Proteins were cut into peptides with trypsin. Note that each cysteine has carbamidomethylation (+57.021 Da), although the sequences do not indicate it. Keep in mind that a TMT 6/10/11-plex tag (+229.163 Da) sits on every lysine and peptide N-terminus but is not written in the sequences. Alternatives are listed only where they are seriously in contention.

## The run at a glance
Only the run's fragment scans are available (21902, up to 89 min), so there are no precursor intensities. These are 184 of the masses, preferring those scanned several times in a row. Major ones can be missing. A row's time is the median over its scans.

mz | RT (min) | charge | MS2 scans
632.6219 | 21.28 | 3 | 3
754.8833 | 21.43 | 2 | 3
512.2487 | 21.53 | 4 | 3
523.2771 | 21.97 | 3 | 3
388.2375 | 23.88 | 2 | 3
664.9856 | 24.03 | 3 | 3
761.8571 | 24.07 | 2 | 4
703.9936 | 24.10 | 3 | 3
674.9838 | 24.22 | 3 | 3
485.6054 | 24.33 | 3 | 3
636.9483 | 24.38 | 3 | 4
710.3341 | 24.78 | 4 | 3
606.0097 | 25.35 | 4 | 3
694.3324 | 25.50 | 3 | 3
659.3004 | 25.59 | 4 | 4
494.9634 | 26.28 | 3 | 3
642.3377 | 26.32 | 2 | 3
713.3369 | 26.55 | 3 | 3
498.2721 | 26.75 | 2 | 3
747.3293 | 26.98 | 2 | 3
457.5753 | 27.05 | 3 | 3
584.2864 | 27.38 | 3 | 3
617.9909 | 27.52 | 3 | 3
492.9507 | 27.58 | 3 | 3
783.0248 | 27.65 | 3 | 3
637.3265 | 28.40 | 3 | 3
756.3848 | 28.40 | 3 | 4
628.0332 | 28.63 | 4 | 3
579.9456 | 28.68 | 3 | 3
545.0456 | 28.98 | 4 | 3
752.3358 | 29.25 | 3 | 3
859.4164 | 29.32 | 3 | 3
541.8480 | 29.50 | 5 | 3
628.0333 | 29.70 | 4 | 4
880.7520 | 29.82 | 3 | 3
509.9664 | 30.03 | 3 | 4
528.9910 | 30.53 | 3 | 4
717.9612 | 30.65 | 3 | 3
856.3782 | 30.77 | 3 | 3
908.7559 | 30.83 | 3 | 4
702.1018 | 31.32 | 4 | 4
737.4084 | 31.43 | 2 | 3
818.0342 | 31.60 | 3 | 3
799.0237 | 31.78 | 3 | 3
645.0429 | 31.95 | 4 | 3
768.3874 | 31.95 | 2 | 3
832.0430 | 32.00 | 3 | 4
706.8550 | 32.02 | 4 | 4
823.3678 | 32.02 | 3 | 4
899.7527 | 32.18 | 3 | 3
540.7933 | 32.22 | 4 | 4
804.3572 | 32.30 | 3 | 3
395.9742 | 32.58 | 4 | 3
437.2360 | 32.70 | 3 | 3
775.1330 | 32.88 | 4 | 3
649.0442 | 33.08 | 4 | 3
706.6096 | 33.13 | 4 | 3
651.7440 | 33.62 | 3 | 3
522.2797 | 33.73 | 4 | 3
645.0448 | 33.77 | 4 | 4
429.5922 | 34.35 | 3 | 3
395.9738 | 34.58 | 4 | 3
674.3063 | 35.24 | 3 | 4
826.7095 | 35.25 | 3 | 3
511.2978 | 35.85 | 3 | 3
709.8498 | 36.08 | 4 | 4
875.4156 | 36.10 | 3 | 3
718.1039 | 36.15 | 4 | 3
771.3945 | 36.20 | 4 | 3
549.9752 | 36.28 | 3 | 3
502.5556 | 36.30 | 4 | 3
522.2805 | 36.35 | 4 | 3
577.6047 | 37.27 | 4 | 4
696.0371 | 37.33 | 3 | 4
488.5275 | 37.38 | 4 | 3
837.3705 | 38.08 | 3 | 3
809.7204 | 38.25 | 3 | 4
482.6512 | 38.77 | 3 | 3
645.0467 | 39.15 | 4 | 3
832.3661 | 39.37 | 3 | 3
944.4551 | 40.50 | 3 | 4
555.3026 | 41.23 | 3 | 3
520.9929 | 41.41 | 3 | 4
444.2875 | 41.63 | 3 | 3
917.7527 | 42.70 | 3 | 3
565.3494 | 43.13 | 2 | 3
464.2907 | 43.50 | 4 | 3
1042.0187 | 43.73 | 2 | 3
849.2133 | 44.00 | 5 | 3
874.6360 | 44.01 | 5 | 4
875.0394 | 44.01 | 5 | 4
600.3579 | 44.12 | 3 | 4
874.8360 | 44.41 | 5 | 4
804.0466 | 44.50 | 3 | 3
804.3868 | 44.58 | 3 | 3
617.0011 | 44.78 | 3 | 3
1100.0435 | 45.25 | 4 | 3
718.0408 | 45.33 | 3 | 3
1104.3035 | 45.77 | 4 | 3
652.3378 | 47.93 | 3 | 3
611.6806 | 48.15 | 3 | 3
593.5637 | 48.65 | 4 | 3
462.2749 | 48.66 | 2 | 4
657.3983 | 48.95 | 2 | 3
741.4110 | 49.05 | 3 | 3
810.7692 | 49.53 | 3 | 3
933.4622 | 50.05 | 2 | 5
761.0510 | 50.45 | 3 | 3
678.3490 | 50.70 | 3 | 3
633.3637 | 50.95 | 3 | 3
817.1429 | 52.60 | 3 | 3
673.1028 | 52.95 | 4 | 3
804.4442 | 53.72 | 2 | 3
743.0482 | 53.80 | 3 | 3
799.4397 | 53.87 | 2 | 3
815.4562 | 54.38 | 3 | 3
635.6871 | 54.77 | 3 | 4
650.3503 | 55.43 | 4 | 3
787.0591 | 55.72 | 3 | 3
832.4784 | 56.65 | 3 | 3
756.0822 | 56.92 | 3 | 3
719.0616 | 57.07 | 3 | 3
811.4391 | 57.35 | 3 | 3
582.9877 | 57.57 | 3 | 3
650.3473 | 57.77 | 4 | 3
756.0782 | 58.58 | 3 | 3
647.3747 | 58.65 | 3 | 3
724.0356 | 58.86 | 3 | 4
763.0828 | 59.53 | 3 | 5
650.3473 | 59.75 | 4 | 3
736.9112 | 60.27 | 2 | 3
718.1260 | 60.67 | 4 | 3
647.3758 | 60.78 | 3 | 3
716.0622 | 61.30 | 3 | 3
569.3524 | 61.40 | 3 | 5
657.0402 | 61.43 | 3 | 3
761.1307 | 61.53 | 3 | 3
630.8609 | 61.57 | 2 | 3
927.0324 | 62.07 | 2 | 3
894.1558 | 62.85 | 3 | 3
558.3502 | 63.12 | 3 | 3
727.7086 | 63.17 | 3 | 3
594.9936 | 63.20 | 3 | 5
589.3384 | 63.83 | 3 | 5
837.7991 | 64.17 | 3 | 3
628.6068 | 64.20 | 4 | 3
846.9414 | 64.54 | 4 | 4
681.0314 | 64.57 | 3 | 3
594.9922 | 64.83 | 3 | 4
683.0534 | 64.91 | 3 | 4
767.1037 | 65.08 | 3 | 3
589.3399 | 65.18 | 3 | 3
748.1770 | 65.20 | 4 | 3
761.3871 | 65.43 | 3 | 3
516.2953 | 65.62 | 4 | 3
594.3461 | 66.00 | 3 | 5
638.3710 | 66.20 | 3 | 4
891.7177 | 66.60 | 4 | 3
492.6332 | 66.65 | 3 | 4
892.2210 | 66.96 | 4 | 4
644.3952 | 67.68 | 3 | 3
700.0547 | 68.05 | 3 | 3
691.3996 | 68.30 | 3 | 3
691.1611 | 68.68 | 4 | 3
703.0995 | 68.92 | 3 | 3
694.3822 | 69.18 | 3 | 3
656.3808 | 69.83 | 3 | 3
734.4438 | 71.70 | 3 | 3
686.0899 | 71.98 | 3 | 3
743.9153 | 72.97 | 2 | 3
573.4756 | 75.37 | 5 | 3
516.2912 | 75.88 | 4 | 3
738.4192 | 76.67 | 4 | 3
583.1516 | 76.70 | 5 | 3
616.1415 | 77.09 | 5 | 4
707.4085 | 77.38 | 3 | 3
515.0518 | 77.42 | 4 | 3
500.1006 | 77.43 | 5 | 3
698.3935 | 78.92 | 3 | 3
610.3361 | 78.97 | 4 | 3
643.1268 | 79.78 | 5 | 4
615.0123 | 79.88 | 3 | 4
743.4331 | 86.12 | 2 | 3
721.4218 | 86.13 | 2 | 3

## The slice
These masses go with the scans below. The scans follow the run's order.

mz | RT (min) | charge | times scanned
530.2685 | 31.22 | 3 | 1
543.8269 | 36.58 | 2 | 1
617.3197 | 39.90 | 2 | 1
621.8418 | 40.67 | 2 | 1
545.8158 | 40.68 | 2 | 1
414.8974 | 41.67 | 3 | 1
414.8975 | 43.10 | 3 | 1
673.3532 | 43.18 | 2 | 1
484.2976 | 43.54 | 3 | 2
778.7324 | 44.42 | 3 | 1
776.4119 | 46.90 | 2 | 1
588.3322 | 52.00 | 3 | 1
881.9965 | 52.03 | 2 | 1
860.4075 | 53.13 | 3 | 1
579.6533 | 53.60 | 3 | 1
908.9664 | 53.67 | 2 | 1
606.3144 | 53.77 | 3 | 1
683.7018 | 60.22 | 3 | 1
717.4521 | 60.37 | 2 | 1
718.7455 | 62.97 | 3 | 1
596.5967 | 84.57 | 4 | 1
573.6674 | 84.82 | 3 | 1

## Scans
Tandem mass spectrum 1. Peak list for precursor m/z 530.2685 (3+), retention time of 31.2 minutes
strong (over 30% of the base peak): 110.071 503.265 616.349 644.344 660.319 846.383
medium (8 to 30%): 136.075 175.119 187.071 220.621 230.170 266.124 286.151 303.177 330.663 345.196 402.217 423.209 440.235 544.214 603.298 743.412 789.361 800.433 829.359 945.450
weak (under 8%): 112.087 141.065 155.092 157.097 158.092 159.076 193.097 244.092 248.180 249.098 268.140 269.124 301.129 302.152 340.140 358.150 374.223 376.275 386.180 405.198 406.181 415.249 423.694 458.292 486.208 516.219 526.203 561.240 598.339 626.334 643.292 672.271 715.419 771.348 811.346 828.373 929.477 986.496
Peak annotations: 644.344: b4 | 846.383: y7 | 660.319: y5 | 503.265: a3 | 616.349: a4 | 110.071: imm. H | 175.119: y1 | 440.235: y3 | 303.177: y2 | 402.217: b2 | 136.075: imm. Y | 220.621: y3++ | 800.433: b6 | 789.361: y6 | 230.170: whole tag | 743.412: b5 | 423.209: y3-NH3 | 945.450: y8 | 187.071: int. GE | 345.196: b1 | 603.298: y4 | 829.359: y7-NH3 | 266.124: int. HQ | 286.151: y2-NH3 | 330.663: y5++ | 643.292: y5-NH3 | 358.150: int. GYH | 386.180: y6-H2O++ | 159.076: int. GE-CO | 715.419: a5 | 423.694: y7++ | 828.373: y7-H2O | 301.129: int. YH | 771.348: y6-H2O | 626.334: b4-H2O | 486.208: int. GYHQ | 157.097: int. VG | 244.092: int. GEG | 302.152: y4++ | 374.223: a2 | 112.087: imm. R-NH3 | 158.092: y1-NH3 | 986.496: b8 | 929.477: b7
Sequence: DGEIVGEGYHQR [very high, 99%]

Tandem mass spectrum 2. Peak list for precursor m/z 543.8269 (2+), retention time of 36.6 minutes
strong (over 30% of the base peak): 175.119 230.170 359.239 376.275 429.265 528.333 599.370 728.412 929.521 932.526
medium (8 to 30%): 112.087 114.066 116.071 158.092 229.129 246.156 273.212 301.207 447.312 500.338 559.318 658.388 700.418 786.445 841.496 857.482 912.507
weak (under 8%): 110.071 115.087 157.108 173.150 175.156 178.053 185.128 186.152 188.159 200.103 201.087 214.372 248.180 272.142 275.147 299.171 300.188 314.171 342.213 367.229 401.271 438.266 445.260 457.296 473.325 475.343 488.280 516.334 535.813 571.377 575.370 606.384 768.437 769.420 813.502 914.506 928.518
Peak annotations: 728.412: b5 | 175.119: y1 | 230.170: whole tag | 599.370: b4 | 528.333: b3 | 429.265: b2 | 359.239: y3 | 158.092: y1-NH3 | 301.207: b1 | 841.496: b6 | 229.129: y2-NH3 | 700.418: a5 | 273.212: a1 | 786.445: y7 | 559.318: y5 | 658.388: y6 | 500.338: a3 | 246.156: y2 | 112.087: imm. R-NH3 | 401.271: a2 | 201.087: int. AE | 342.213: y3-NH3 | 769.420: y7-NH3 | 185.128: int. LA | 314.171: int. AEL | 299.171: int. QVA | 813.502: a6 | 768.437: y7-H2O | 488.280: y4 | 571.377: a4 | 157.108: y1-H2O
Sequence: AQVAELAR [very high, 99%]

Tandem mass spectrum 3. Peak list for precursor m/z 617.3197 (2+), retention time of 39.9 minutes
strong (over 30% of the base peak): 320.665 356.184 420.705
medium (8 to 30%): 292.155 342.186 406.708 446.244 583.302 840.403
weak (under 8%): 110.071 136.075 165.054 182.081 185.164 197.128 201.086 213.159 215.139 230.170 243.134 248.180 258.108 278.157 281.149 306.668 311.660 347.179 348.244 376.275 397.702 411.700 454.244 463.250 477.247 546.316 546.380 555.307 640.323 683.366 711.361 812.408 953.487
Peak annotations: 420.705: b6++ | 320.665: b4++ | 356.184: b5++ | 840.403: b6 | 446.244: b2 | 583.302: b3 | 711.361: b5 | 640.323: b4 | 110.071: imm. H | 477.247: b7++ | 230.170: whole tag | 411.700: b6-H2O++ | 182.081: y1 | 812.408: a6 | 311.660: b4-H2O++ | 281.149: y2 | 347.179: b5-H2O++ | 136.075: imm. Y | 683.366: a5 | 185.164: int. IV-CO | 258.108: int. GAE | 555.307: a3 | 201.086: int. AE | 243.134: int. EI | 215.139: int. EI-CO | 953.487: b7 | 213.159: int. IV
Sequence: TDHGAEIVY [very high, 99%]

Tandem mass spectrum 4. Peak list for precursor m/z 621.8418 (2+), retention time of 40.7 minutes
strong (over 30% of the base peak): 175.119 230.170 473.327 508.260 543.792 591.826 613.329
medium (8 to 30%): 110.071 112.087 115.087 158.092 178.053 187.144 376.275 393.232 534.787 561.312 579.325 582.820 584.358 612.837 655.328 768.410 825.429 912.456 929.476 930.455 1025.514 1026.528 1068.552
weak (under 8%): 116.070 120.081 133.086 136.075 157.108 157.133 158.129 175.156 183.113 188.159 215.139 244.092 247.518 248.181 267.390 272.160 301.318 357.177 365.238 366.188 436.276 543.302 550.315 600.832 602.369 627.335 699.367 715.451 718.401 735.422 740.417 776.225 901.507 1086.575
Peak annotations: 175.119: y1 | 230.170: whole tag | 508.260: b2 | 613.329: prec-NH3++ | 655.328: b3 | 768.410: b4 | 112.087: imm. R-NH3 | 612.837: prec-H2O++ | 534.787: b7++ | 158.092: y1-NH3 | 393.232: b1 | 825.429: b5 | 912.456: b6 | 1068.552: b7 | 120.081: imm. F | 365.238: a1 | 157.108: y1-H2O | 136.075: imm. Y | 740.417: a4 | 735.422: y6 | 627.335: a3 | 718.401: y6-NH3
Sequence: YDFIGSRR [very high, 99%]

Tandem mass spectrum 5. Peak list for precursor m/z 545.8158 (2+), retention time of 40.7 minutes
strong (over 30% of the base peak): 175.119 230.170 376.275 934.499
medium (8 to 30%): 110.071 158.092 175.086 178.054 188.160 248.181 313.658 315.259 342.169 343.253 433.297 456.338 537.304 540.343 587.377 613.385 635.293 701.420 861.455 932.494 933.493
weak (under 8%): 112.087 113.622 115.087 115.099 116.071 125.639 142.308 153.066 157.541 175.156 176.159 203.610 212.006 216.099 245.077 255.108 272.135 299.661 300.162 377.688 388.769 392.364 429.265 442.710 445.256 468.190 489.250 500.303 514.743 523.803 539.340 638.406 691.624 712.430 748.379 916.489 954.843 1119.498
Peak annotations: 230.170: whole tag | 175.119: y1 | 456.338: b2 | 343.253: b1 | 587.377: b3 | 701.420: b4 | 315.259: a1 | 537.304: prec-NH3++ | 158.092: y1-NH3 | 635.293: y5 | 748.379: y6 | 112.087: imm. R-NH3 | 272.135: y2-NH3
Sequence: LIMNTNR [high, 90%]

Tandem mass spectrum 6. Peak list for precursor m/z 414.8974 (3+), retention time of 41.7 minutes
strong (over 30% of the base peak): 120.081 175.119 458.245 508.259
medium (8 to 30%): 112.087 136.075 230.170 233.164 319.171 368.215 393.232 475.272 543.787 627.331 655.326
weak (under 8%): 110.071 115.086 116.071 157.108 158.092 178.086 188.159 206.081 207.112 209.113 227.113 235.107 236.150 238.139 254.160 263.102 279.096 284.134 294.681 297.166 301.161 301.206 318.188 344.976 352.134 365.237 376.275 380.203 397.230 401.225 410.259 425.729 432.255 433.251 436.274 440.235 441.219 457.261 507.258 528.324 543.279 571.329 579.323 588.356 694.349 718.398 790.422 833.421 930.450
Same neutral mass as scan 4, in a different charge state. Recurring here: that scan's b1, b2, b3 and y1.
Peak annotations: 508.259: b2 | 120.081: imm. F | 458.245: y4-NH3 | 175.119: y1 | 368.215: y6++ | 655.326: b3 | 136.075: imm. Y | 230.170: whole tag | 627.331: a3 | 393.232: b1 | 475.272: y4 | 112.087: imm. R-NH3 | 571.329: y5-NH3 | 294.681: y5++ | 425.729: y7++ | 833.421: y7-NH3 | 158.092: y1-NH3 | 301.161: int. GSR | 365.237: a1 | 238.139: y4++ | 401.225: y3-NH3 | 718.398: y6-NH3 | 457.261: y4-H2O | 235.107: int. DF-CO | 157.108: y1-H2O | 588.356: y5 | 263.102: int. DF
Sequence: YDFIGSRR [very high, 99%]

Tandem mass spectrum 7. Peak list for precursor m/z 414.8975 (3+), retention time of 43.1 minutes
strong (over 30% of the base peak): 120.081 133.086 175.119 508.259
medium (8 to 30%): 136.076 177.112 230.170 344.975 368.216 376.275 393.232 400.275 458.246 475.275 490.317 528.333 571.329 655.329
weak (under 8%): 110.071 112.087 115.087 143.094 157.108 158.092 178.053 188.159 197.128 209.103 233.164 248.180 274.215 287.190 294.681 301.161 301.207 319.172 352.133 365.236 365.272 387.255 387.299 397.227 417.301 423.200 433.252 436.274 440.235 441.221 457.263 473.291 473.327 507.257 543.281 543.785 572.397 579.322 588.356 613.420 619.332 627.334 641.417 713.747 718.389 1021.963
Same precursor as scan 6. The peaks in common include that scan's b1, b2, b3, y1, y4, y5, y5++ and y6++.
Peak annotations: 508.259: b2 | 120.081: imm. F | 175.119: y1 | 230.170: whole tag | 458.246: y4-NH3 | 368.216: y6++ | 136.076: imm. Y | 655.329: b3 | 393.232: b1 | 475.275: y4 | 571.329: y5-NH3 | 627.334: a3 | 112.087: imm. R-NH3 | 158.092: y1-NH3 | 301.161: int. GSR | 457.263: y4-H2O | 294.681: y5++ | 365.236: a1 | 588.356: y5 | 157.108: y1-H2O
Sequence: YDFIGSRR [very high, 99%]

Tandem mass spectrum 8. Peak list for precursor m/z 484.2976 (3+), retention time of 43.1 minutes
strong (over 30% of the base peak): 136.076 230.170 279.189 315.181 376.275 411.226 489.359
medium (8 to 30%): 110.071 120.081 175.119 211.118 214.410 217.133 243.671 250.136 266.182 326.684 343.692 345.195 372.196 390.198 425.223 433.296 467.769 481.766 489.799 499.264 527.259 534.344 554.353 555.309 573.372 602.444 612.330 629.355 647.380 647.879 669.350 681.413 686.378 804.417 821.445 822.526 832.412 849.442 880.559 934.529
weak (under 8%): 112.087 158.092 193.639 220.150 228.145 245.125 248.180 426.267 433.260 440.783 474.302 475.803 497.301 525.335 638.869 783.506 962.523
Peak annotations: 315.181: b4++ | 376.275: y1 | 489.359: y2 | 136.076: imm. Y | 230.170: whole tag | 343.692: b5++ | 425.223: b6++ | 629.355: b4 | 849.442: b6 | 669.350: b5-NH3 | 821.445: a6 | 602.444: y3 | 822.526: y5 | 481.766: b7++ | 934.529: a7 | 612.330: b4-NH3 | 832.412: b6-NH3 | 686.378: b5 | 497.301: b3-NH3 | 962.523: b7 | 426.267: b2-NH3 | 112.087: imm. R-NH3 | 193.639: b1++
Sequence: RGADGYLLK [very high, 99%]
Likely also present: DARPPLVVISR (3+), giving 175.119: y1 | 474.302: y4 | 573.372: y5 | 783.506: y7 | 880.559: y8

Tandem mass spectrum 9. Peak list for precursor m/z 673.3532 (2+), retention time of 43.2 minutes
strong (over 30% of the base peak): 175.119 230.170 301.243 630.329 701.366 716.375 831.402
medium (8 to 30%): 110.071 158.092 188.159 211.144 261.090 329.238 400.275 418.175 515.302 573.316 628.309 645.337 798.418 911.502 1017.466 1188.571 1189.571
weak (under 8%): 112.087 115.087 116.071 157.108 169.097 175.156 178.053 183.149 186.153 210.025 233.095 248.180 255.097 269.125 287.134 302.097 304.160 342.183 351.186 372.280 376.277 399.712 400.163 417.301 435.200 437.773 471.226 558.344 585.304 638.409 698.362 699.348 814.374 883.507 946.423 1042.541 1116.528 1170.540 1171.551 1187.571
Peak annotations: 716.375: y6 | 230.170: whole tag | 630.329: b4 | 175.119: y1 | 701.366: b5 | 301.243: a1 | 831.402: y7 | 515.302: b3 | 329.238: b1 | 911.502: b7 | 1017.466: y9 | 645.337: y5 | 628.309: y5-NH3 | 400.275: b2 | 418.175: y3-NH3 | 158.092: y1-NH3 | 798.418: b6 | 211.144: int. PL | 261.090: int. ME | 183.149: int. PL-CO | 287.134: y2-NH3 | 883.507: a7 | 112.087: imm. R-NH3 | 699.348: y6-NH3 | 698.362: y6-H2O | 304.160: y2 | 471.226: int. PLME | 342.183: int. PLM | 435.200: y3 | 946.423: y8 | 233.095: int. ME-CO | 814.374: y7-NH3 | 157.108: y1-H2O | 169.097: int. AP | 302.097: int. ADD | 1042.541: b8 | 372.280: a2
Sequence: VADDAPLMER [very high, 99%]

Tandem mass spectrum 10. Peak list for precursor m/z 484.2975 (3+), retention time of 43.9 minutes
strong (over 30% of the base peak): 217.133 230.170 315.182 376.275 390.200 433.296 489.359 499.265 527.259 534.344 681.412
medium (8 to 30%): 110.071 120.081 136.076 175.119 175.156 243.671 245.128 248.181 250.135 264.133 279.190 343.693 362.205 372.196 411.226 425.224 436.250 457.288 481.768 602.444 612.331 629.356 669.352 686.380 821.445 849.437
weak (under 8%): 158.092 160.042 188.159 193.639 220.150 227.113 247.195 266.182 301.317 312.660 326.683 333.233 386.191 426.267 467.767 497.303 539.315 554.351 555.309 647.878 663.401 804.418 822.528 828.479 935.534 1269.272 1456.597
The same precursor as scan 8. The peaks in common include that scan's b5++, b6, b6++, b7++, y1, y2, y3 and y5.
Peak annotations: 230.170: whole tag | 376.275: y1 | 315.182: b4++ | 489.359: y2 | 136.076: imm. Y | 343.693: b5++ | 849.437: b6 | 602.444: y3 | 669.352: b5-NH3 | 425.224: b6++ | 629.356: b4 | 821.445: a6 | 481.768: b7++ | 686.380: b5 | 612.331: b4-NH3 | 497.303: b3-NH3 | 822.528: y5 | 426.267: b2-NH3 | 193.639: b1++
Sequence: RGADGYLLK [very high, 99%]

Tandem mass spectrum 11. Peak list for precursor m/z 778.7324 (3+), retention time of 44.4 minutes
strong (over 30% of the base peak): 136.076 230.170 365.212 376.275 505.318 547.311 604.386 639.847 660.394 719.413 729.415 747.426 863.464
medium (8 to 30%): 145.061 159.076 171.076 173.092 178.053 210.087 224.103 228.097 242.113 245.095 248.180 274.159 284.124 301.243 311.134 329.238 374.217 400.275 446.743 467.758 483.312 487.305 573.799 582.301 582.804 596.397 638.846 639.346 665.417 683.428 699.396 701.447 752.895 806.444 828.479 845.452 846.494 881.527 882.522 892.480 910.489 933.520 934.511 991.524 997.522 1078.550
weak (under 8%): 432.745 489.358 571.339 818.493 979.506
Peak annotations: 505.318: y2 | 376.275: y1 | 863.464: y6 | 230.170: whole tag | 604.386: y3 | 136.076: imm. Y | 747.426: b5 | 547.311: b3 | 719.413: y4 | 660.394: b4 | 729.415: b5-H2O | 400.275: b2 | 910.489: b6 | 991.524: y8 | 683.428: b5-CH4SO | 806.444: y5 | 934.511: y7 | 596.397: b4-CH4SO | 997.522: b7 | 483.312: b3-CH4SO | 301.243: a1 | 329.238: b1 | 892.480: b6-H2O | 159.076: int. TG | 487.305: y2-H2O | 846.494: b6-CH4SO | 933.520: b7-CH4SO | 1078.550: y9 | 845.452: y6-H2O | 145.061: int. SG | 467.758: y7++ | 979.506: b7-H2O
Sequence: VAM(+15.99)LSYSTGTSGAGSDVEK [very high, 99%]

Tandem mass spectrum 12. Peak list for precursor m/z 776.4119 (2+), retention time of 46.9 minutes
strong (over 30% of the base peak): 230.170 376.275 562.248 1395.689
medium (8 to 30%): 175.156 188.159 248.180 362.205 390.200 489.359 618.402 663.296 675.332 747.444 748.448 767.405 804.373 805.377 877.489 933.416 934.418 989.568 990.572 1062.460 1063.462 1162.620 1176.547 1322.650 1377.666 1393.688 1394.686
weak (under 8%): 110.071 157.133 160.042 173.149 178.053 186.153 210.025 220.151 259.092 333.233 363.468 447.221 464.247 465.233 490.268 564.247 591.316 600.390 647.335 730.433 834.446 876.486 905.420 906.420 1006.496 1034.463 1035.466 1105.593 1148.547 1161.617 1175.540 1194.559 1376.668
Peak annotations: 230.170: whole tag | 562.248: b3 | 376.275: y1 | 489.359: y2 | 1063.462: b7 iso1 | 390.200: b1 | 805.377: b5 iso1 | 362.205: a1 | 990.572: y6 iso1 | 804.373: b5 | 934.418: b6 iso1 | 618.402: y3 | 748.448: y4 iso1 | 989.568: y6 | 1176.547: b8 iso1 | 1162.620: y8 iso1 | 747.444: y4 | 675.332: b4 | 1062.460: b7 | 877.489: y5 iso1 | 933.416: b6 | 876.486: y5 | 447.221: b2 | 1035.466: a7 iso1 | 906.420: a6 iso1 | 905.420: a6 | 1161.617: y8 | 600.390: y3-H2O | 1175.540: b8 | 1034.463: a7 | 647.335: a4
Sequence: CGDLEEELK picked at isotope +1 [high, 90%]

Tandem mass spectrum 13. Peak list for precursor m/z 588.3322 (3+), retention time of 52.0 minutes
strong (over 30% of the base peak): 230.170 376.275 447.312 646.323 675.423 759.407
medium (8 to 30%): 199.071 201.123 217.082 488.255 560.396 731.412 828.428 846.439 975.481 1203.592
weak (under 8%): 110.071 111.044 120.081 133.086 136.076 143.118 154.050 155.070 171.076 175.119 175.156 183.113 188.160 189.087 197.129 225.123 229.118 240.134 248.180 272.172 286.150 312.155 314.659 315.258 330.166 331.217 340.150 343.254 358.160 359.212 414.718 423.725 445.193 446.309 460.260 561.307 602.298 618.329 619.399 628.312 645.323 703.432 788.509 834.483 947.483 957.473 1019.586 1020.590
Peak annotations: 447.312: y2 | 646.323: b4 | 376.275: y1 | 230.170: whole tag | 759.407: b5 | 675.423: y4 | 560.396: y3 | 828.428: b6-H2O | 975.481: b7 | 217.082: int. SE | 846.439: b6 | 731.412: a5 | 201.123: int. IS | 488.255: b2 | 1203.592: b9 | 199.071: int. SE-H2O | 359.212: b1 | 628.312: b4-H2O | 957.473: b7-H2O | 788.509: y5 | 229.118: int. LD | 189.087: int. SE-CO | 947.483: a7 | 445.193: int. SELD | 183.113: int. IS-H2O | 331.217: a1 | 340.150: int. ELD-H2O | 312.155: int. ISE-H2O | 618.329: a4 | 460.260: a2 | 330.166: int. ISE | 358.160: int. ELD | 561.307: a3
Sequence: EETGISELDIAK [very high, 99%]

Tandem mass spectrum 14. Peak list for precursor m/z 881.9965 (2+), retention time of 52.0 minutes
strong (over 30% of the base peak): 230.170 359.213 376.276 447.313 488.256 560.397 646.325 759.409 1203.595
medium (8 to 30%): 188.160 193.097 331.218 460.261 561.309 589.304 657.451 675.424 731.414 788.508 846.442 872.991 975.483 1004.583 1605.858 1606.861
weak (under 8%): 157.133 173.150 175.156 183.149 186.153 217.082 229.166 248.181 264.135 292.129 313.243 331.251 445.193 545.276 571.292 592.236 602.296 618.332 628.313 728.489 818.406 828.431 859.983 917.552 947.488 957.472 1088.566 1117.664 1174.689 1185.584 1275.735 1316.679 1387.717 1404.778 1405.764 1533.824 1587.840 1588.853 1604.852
The same neutral mass as scan 13, in a different charge state and at about the same time. Recurring here: scan 13's b6, b7, b9, y1, y2, y3, y4 and y5.
Peak annotations: 230.170: whole tag | 560.397: y3 | 376.276: y1 | 447.313: y2 | 646.325: b4 | 1203.595: b9 | 488.256: b2 | 359.213: b1 | 759.409: b5 | 331.218: a1 | 731.414: a5 | 975.483: b7 | 589.304: b3 | 460.261: a2 | 1004.583: y7 | 675.424: y4 | 788.508: y5 | 846.442: b6 | 561.309: a3 | 872.991: prec-H2O++ | 1316.679: b10 | 1174.689: y9 | 1088.566: b8 | 1275.735: y10 | 917.552: y6 | 445.193: int. SELD | 1387.717: b11 | 1185.584: b9-H2O | 828.431: b6-H2O | 947.488: a7 | 957.472: b7-H2O | 217.082: int. SE | 1404.778: y11 | 628.313: b4-H2O | 618.332: a4 | 1117.664: y8 | 571.292: b3-H2O
Sequence: EETGISELDIAK [very high, 99%]

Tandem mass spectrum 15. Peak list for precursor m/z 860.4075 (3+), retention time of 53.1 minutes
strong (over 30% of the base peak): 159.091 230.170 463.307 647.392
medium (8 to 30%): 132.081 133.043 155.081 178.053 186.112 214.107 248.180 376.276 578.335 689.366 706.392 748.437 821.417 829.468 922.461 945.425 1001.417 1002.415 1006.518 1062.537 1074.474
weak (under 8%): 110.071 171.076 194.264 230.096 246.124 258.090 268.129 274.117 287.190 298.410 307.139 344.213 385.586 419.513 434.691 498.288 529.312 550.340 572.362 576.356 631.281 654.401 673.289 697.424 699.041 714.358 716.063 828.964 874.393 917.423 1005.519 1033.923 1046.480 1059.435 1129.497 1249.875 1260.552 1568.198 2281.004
Peak annotations: 159.091: imm. W | 463.307: y2 | 230.170: whole tag | 647.392: y4 | 376.276: y1 | 1074.474: b9 | 748.437: y5 | 155.081: int. GP | 1006.518: y7 iso1 | 133.043: imm. C(cam) | 945.425: b8 | 1062.537: y8 | 1005.519: y7 | 258.090: int. PC | 874.393: b7 | 714.358: b6 | 1260.552: b10 | 550.340: y3 | 498.288: b4 | 344.213: b2 | 287.190: b1 | 1046.480: a9 | 230.096: int. PC-CO
Sequence: GGPGSECAEWAWGPCTPSSK [very high, 99%]

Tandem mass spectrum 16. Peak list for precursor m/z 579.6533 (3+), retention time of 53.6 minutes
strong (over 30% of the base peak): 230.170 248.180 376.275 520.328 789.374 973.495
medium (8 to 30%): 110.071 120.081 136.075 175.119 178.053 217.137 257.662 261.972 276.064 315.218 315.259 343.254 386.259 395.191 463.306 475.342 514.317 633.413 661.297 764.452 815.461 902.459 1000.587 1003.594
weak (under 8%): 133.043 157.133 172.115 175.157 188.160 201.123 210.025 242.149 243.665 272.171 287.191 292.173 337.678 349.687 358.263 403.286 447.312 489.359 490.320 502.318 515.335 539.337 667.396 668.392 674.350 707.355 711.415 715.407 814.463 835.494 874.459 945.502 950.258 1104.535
Peak annotations: 520.328: y3 | 789.374: b5 | 230.170: whole tag | 376.275: y1 | 973.495: b7 | 514.317: b3 | 633.413: y4 | 463.306: y2 | 386.259: b2 | 902.459: b6 | 276.064: int. CD | 764.452: y5 | 502.318: y3-H2O | 1104.535: b8 | 358.263: a2 | 287.191: b1 | 674.350: b4 | 874.459: a6 | 945.502: a7 | 835.494: y6 | 133.043: imm. C(cam)
Sequence: GVQCDLAMIGSK [very high, 99%]

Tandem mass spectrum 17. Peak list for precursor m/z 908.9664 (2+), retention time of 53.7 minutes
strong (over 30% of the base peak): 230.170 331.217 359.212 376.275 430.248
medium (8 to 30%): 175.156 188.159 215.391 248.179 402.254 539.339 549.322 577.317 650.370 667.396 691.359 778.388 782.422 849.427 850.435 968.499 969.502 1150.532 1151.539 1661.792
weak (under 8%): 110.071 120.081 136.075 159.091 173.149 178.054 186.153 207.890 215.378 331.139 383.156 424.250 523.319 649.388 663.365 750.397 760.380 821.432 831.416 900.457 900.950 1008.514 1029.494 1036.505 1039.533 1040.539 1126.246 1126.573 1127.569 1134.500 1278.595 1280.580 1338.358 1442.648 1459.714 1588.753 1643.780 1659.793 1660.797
Peak annotations: 230.170: whole tag | 359.212: b1 | 376.275: y1 | 430.248: b2 | 331.217: a1 | 667.396: y3 | 577.317: b3 | 539.339: y2 | 691.359: b4 | 402.254: a2 | 650.370: y3-NH3 | 778.388: b5 | 849.427: b6 | 549.322: a3 | 782.422: y4 | 1150.532: b8 | 969.502: y5 iso1 | 968.499: y5 | 821.432: a6 | 750.397: a5 | 159.091: imm. W | 663.365: a4 | 900.457: prec-NH3++ | 1127.569: y7 iso1 | 760.380: b5-H2O | 120.081: imm. F | 831.416: b6-H2O | 1040.539: y6 iso1 | 649.388: y3-H2O | 1126.573: y7 | 136.075: imm. Y | 1278.595: b9 | 1039.533: y6
Sequence: EAFNSAWDQYK [very high, 99%]

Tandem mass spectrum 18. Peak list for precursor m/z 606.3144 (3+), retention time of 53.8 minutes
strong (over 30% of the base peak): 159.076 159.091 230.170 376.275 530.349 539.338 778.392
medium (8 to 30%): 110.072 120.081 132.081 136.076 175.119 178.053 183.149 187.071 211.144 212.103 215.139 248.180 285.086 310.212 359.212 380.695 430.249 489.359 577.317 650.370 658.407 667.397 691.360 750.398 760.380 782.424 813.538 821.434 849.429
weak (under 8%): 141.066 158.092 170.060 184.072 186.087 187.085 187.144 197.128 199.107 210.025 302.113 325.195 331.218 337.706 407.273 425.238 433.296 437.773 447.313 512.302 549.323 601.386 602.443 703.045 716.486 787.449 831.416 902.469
The same neutral mass as scan 17, at another charge and at about the same time. Shared peaks include scan 17's b3, b4, b5, b6, y1, y2, y3 and y4.
Peak annotations: 376.275: y1 | 159.091: imm. W | 230.170: whole tag | 539.338: y2 | 159.076: int. SA | 778.392: b5 | 691.360: b4 | 430.249: b2 | 849.429: b6 | 120.081: imm. F | 577.317: b3 | 760.380: b5-H2O | 782.424: y4 | 650.370: y3-NH3 | 667.397: y3 | 750.398: a5 | 136.076: imm. Y | 359.212: b1 | 821.434: a6 | 141.066: int. SA-H2O | 549.323: a3 | 302.113: int. WD | 831.416: b6-H2O | 331.218: a1
Sequence: EAFNSAWDQYK [very high, 99%]

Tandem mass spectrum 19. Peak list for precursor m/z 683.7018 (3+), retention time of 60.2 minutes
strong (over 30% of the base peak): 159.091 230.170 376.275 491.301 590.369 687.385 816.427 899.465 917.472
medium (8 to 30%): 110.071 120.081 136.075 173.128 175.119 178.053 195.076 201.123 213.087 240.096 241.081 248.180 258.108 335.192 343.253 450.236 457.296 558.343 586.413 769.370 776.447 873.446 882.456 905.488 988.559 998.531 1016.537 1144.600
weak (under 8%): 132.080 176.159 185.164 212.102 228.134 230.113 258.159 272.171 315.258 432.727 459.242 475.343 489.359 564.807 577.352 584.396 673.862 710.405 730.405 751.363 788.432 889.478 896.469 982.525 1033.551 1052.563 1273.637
Peak annotations: 376.275: y1 | 491.301: y2 | 230.170: whole tag | 159.091: imm. W | 590.369: y3 | 816.427: b5 | 917.472: b6 | 687.385: b4 | 899.465: b6-H2O | 776.447: y4 | 1016.537: b7 | 558.343: b3 | 258.108: int. QE | 905.488: y5 | 457.296: b2 | 201.123: int. TV | 343.253: b1 | 240.096: int. QE-H2O | 998.531: b7-H2O | 1144.600: b8 | 173.128: int. TV-CO | 889.478: a6 | 228.134: int. VQ | 230.113: int. QE-CO | 788.432: a5 | 315.258: a1 | 1033.551: y6 | 1273.637: b9
Sequence: LNTEETVQEWVDK [very high, 99%]

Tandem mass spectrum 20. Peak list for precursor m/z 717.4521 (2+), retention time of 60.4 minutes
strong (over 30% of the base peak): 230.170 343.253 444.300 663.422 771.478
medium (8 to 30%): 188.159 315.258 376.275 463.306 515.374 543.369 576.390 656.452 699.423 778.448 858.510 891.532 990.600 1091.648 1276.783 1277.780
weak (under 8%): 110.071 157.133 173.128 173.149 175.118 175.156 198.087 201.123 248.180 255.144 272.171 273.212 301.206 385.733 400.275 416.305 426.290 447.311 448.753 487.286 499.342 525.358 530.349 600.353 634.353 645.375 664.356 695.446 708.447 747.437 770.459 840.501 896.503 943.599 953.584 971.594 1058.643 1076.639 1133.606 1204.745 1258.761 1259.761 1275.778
Peak annotations: 230.170: whole tag | 663.422: y4 | 771.478: b5 | 444.300: b2 | 343.253: b1 | 463.306: y2 | 543.369: b3 | 376.275: y1 | 315.258: a1 | 778.448: y5 | 891.532: y6 | 1091.648: y8 | 656.452: b4 | 858.510: b6 | 576.390: y3 | 990.600: y7 | 515.374: a3 | 708.447: prec-H2O++ | 525.358: b3-H2O | 971.594: b7 | 426.290: b2-H2O | 416.305: a2 | 840.501: b6-H2O | 487.286: y7-NH3++ | 201.123: int. TV | 953.584: b7-H2O | 943.599: a7 | 173.128: int. TV-CO
Sequence: LTVLDSLSK [very high, 99%]

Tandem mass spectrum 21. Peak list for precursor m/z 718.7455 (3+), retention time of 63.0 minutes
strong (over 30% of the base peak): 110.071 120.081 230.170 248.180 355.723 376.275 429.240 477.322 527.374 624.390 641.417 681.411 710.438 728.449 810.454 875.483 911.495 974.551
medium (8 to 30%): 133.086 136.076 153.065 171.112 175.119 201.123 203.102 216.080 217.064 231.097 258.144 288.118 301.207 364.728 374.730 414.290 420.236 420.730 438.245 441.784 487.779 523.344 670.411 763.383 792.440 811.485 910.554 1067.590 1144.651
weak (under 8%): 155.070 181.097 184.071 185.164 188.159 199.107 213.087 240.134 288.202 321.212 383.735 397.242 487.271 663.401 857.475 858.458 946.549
Peak annotations: 376.275: y1 | 230.170: whole tag | 681.411: y4 | 875.483: b6 | 477.322: y2 | 728.449: b5 | 641.417: b4 | 974.551: b7 | 710.438: b5-H2O | 527.374: b3 | 120.081: imm. F | 911.495: y6 | 624.390: y3 | 810.454: y5 | 811.485: b6-CH4SO | 414.290: b2 | 1067.590: y8 | 910.554: b7-CH4SO | 1144.651: b9 | 231.097: int. TE | 301.207: b1 | 792.440: y5-H2O | 171.112: int. IG | 288.118: int. TEG | 258.144: int. GVT | 201.123: int. VT | 203.102: int. TE-CO | 857.475: b6-H2O | 858.458: b6-NH3 | 213.087: int. TE-H2O | 240.134: int. GVT-H2O | 663.401: y4-H2O
Sequence: ALLNSM(+15.99)VIGVTEGFTK [very high, 99%]

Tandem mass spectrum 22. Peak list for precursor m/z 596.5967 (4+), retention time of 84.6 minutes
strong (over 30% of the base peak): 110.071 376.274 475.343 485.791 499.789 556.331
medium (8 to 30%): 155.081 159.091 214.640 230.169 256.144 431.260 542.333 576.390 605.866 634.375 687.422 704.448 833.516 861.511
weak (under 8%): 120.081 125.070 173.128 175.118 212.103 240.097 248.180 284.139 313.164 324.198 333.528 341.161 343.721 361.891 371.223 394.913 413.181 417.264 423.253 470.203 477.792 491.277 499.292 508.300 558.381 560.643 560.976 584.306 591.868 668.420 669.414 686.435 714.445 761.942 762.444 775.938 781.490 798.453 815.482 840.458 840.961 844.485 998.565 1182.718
Peak annotations: 499.789: b7++ | 376.274: y1 | 556.331: b8++ | 475.343: y2 | 110.071: imm. H | 576.390: y3 | 634.375: b10++ | 861.511: b6 | 230.169: whole tag | 605.866: b9++ | 431.260: b6++ | 256.144: int. PW-CO | 704.448: y4 | 159.091: imm. W | 833.516: a6 | 155.081: int. GP | 687.422: y4-NH3 | 120.081: imm. F | 333.528: b7+++ | 284.139: int. PW | 371.223: b8+++ | 560.976: b13+++ iso1 | 343.721: y4-H2O++ | 423.253: b10+++ | 341.161: int. GPW | 815.482: y5-H2O | 775.938: b12++ | 491.277: b7-NH3++ | 844.485: b6-NH3 | 413.181: int. PWE | 840.961: b13++ iso1 | 998.565: b7 | 686.435: y4-H2O | 560.643: b13+++ | 558.381: y3-H2O | 840.458: b13++ | 470.203: int. GPWE | 714.445: b5
Sequence: RTVAGFHLVGPWEQTVK [very high, 99%]

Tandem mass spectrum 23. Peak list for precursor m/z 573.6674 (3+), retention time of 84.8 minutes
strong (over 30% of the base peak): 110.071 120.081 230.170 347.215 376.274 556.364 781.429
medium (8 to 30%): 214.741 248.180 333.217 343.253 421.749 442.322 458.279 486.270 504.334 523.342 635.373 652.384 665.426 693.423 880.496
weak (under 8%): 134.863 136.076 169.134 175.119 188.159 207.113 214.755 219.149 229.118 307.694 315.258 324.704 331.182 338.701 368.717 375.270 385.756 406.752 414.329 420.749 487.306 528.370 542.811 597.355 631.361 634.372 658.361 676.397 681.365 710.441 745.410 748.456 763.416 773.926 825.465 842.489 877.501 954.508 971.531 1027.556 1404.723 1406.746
Peak annotations: 230.170: whole tag | 376.274: y1 | 421.749: b5++ | 504.334: y2 | 343.253: b1 | 635.373: y3 | 458.279: b2 | 486.270: b6++ | 307.694: b3++ | 954.508: b6-NH3 | 877.501: y5 | 315.258: a1 | 748.456: y4 | 825.465: b5-NH3 | 631.361: y8++ | 597.355: b3-NH3 | 487.306: y2-NH3 | 710.441: b4-NH3 | 842.489: b5 | 542.811: b7++ | 971.531: b6
Sequence: LDRIDELMQK [very high, 99%]

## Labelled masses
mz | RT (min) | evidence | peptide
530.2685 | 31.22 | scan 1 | DGEIVGEGYHQR
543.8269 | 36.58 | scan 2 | AQVAELAR
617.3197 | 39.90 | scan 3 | TDHGAEIVY
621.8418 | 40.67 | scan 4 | YDFIGSRR
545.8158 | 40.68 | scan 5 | LIMNTNR
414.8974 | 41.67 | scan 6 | YDFIGSRR
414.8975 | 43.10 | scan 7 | YDFIGSRR
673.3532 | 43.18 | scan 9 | VADDAPLMER
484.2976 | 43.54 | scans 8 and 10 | RGADGYLLK
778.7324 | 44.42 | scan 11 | VAM(+15.99)LSYSTGTSGAGSDVEK
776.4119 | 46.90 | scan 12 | CGDLEEELK picked at isotope +1
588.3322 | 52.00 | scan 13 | EETGISELDIAK
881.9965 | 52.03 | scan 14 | EETGISELDIAK
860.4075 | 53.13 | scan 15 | GGPGSECAEWAWGPCTPSSK
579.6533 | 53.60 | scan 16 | GVQCDLAMIGSK
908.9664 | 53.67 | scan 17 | EAFNSAWDQYK
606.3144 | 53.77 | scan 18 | EAFNSAWDQYK
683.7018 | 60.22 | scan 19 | LNTEETVQEWVDK
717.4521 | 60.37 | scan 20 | LTVLDSLSK
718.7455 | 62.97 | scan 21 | ALLNSM(+15.99)VIGVTEGFTK
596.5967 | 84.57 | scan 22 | RTVAGFHLVGPWEQTVK
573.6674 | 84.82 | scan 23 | LDRIDELMQK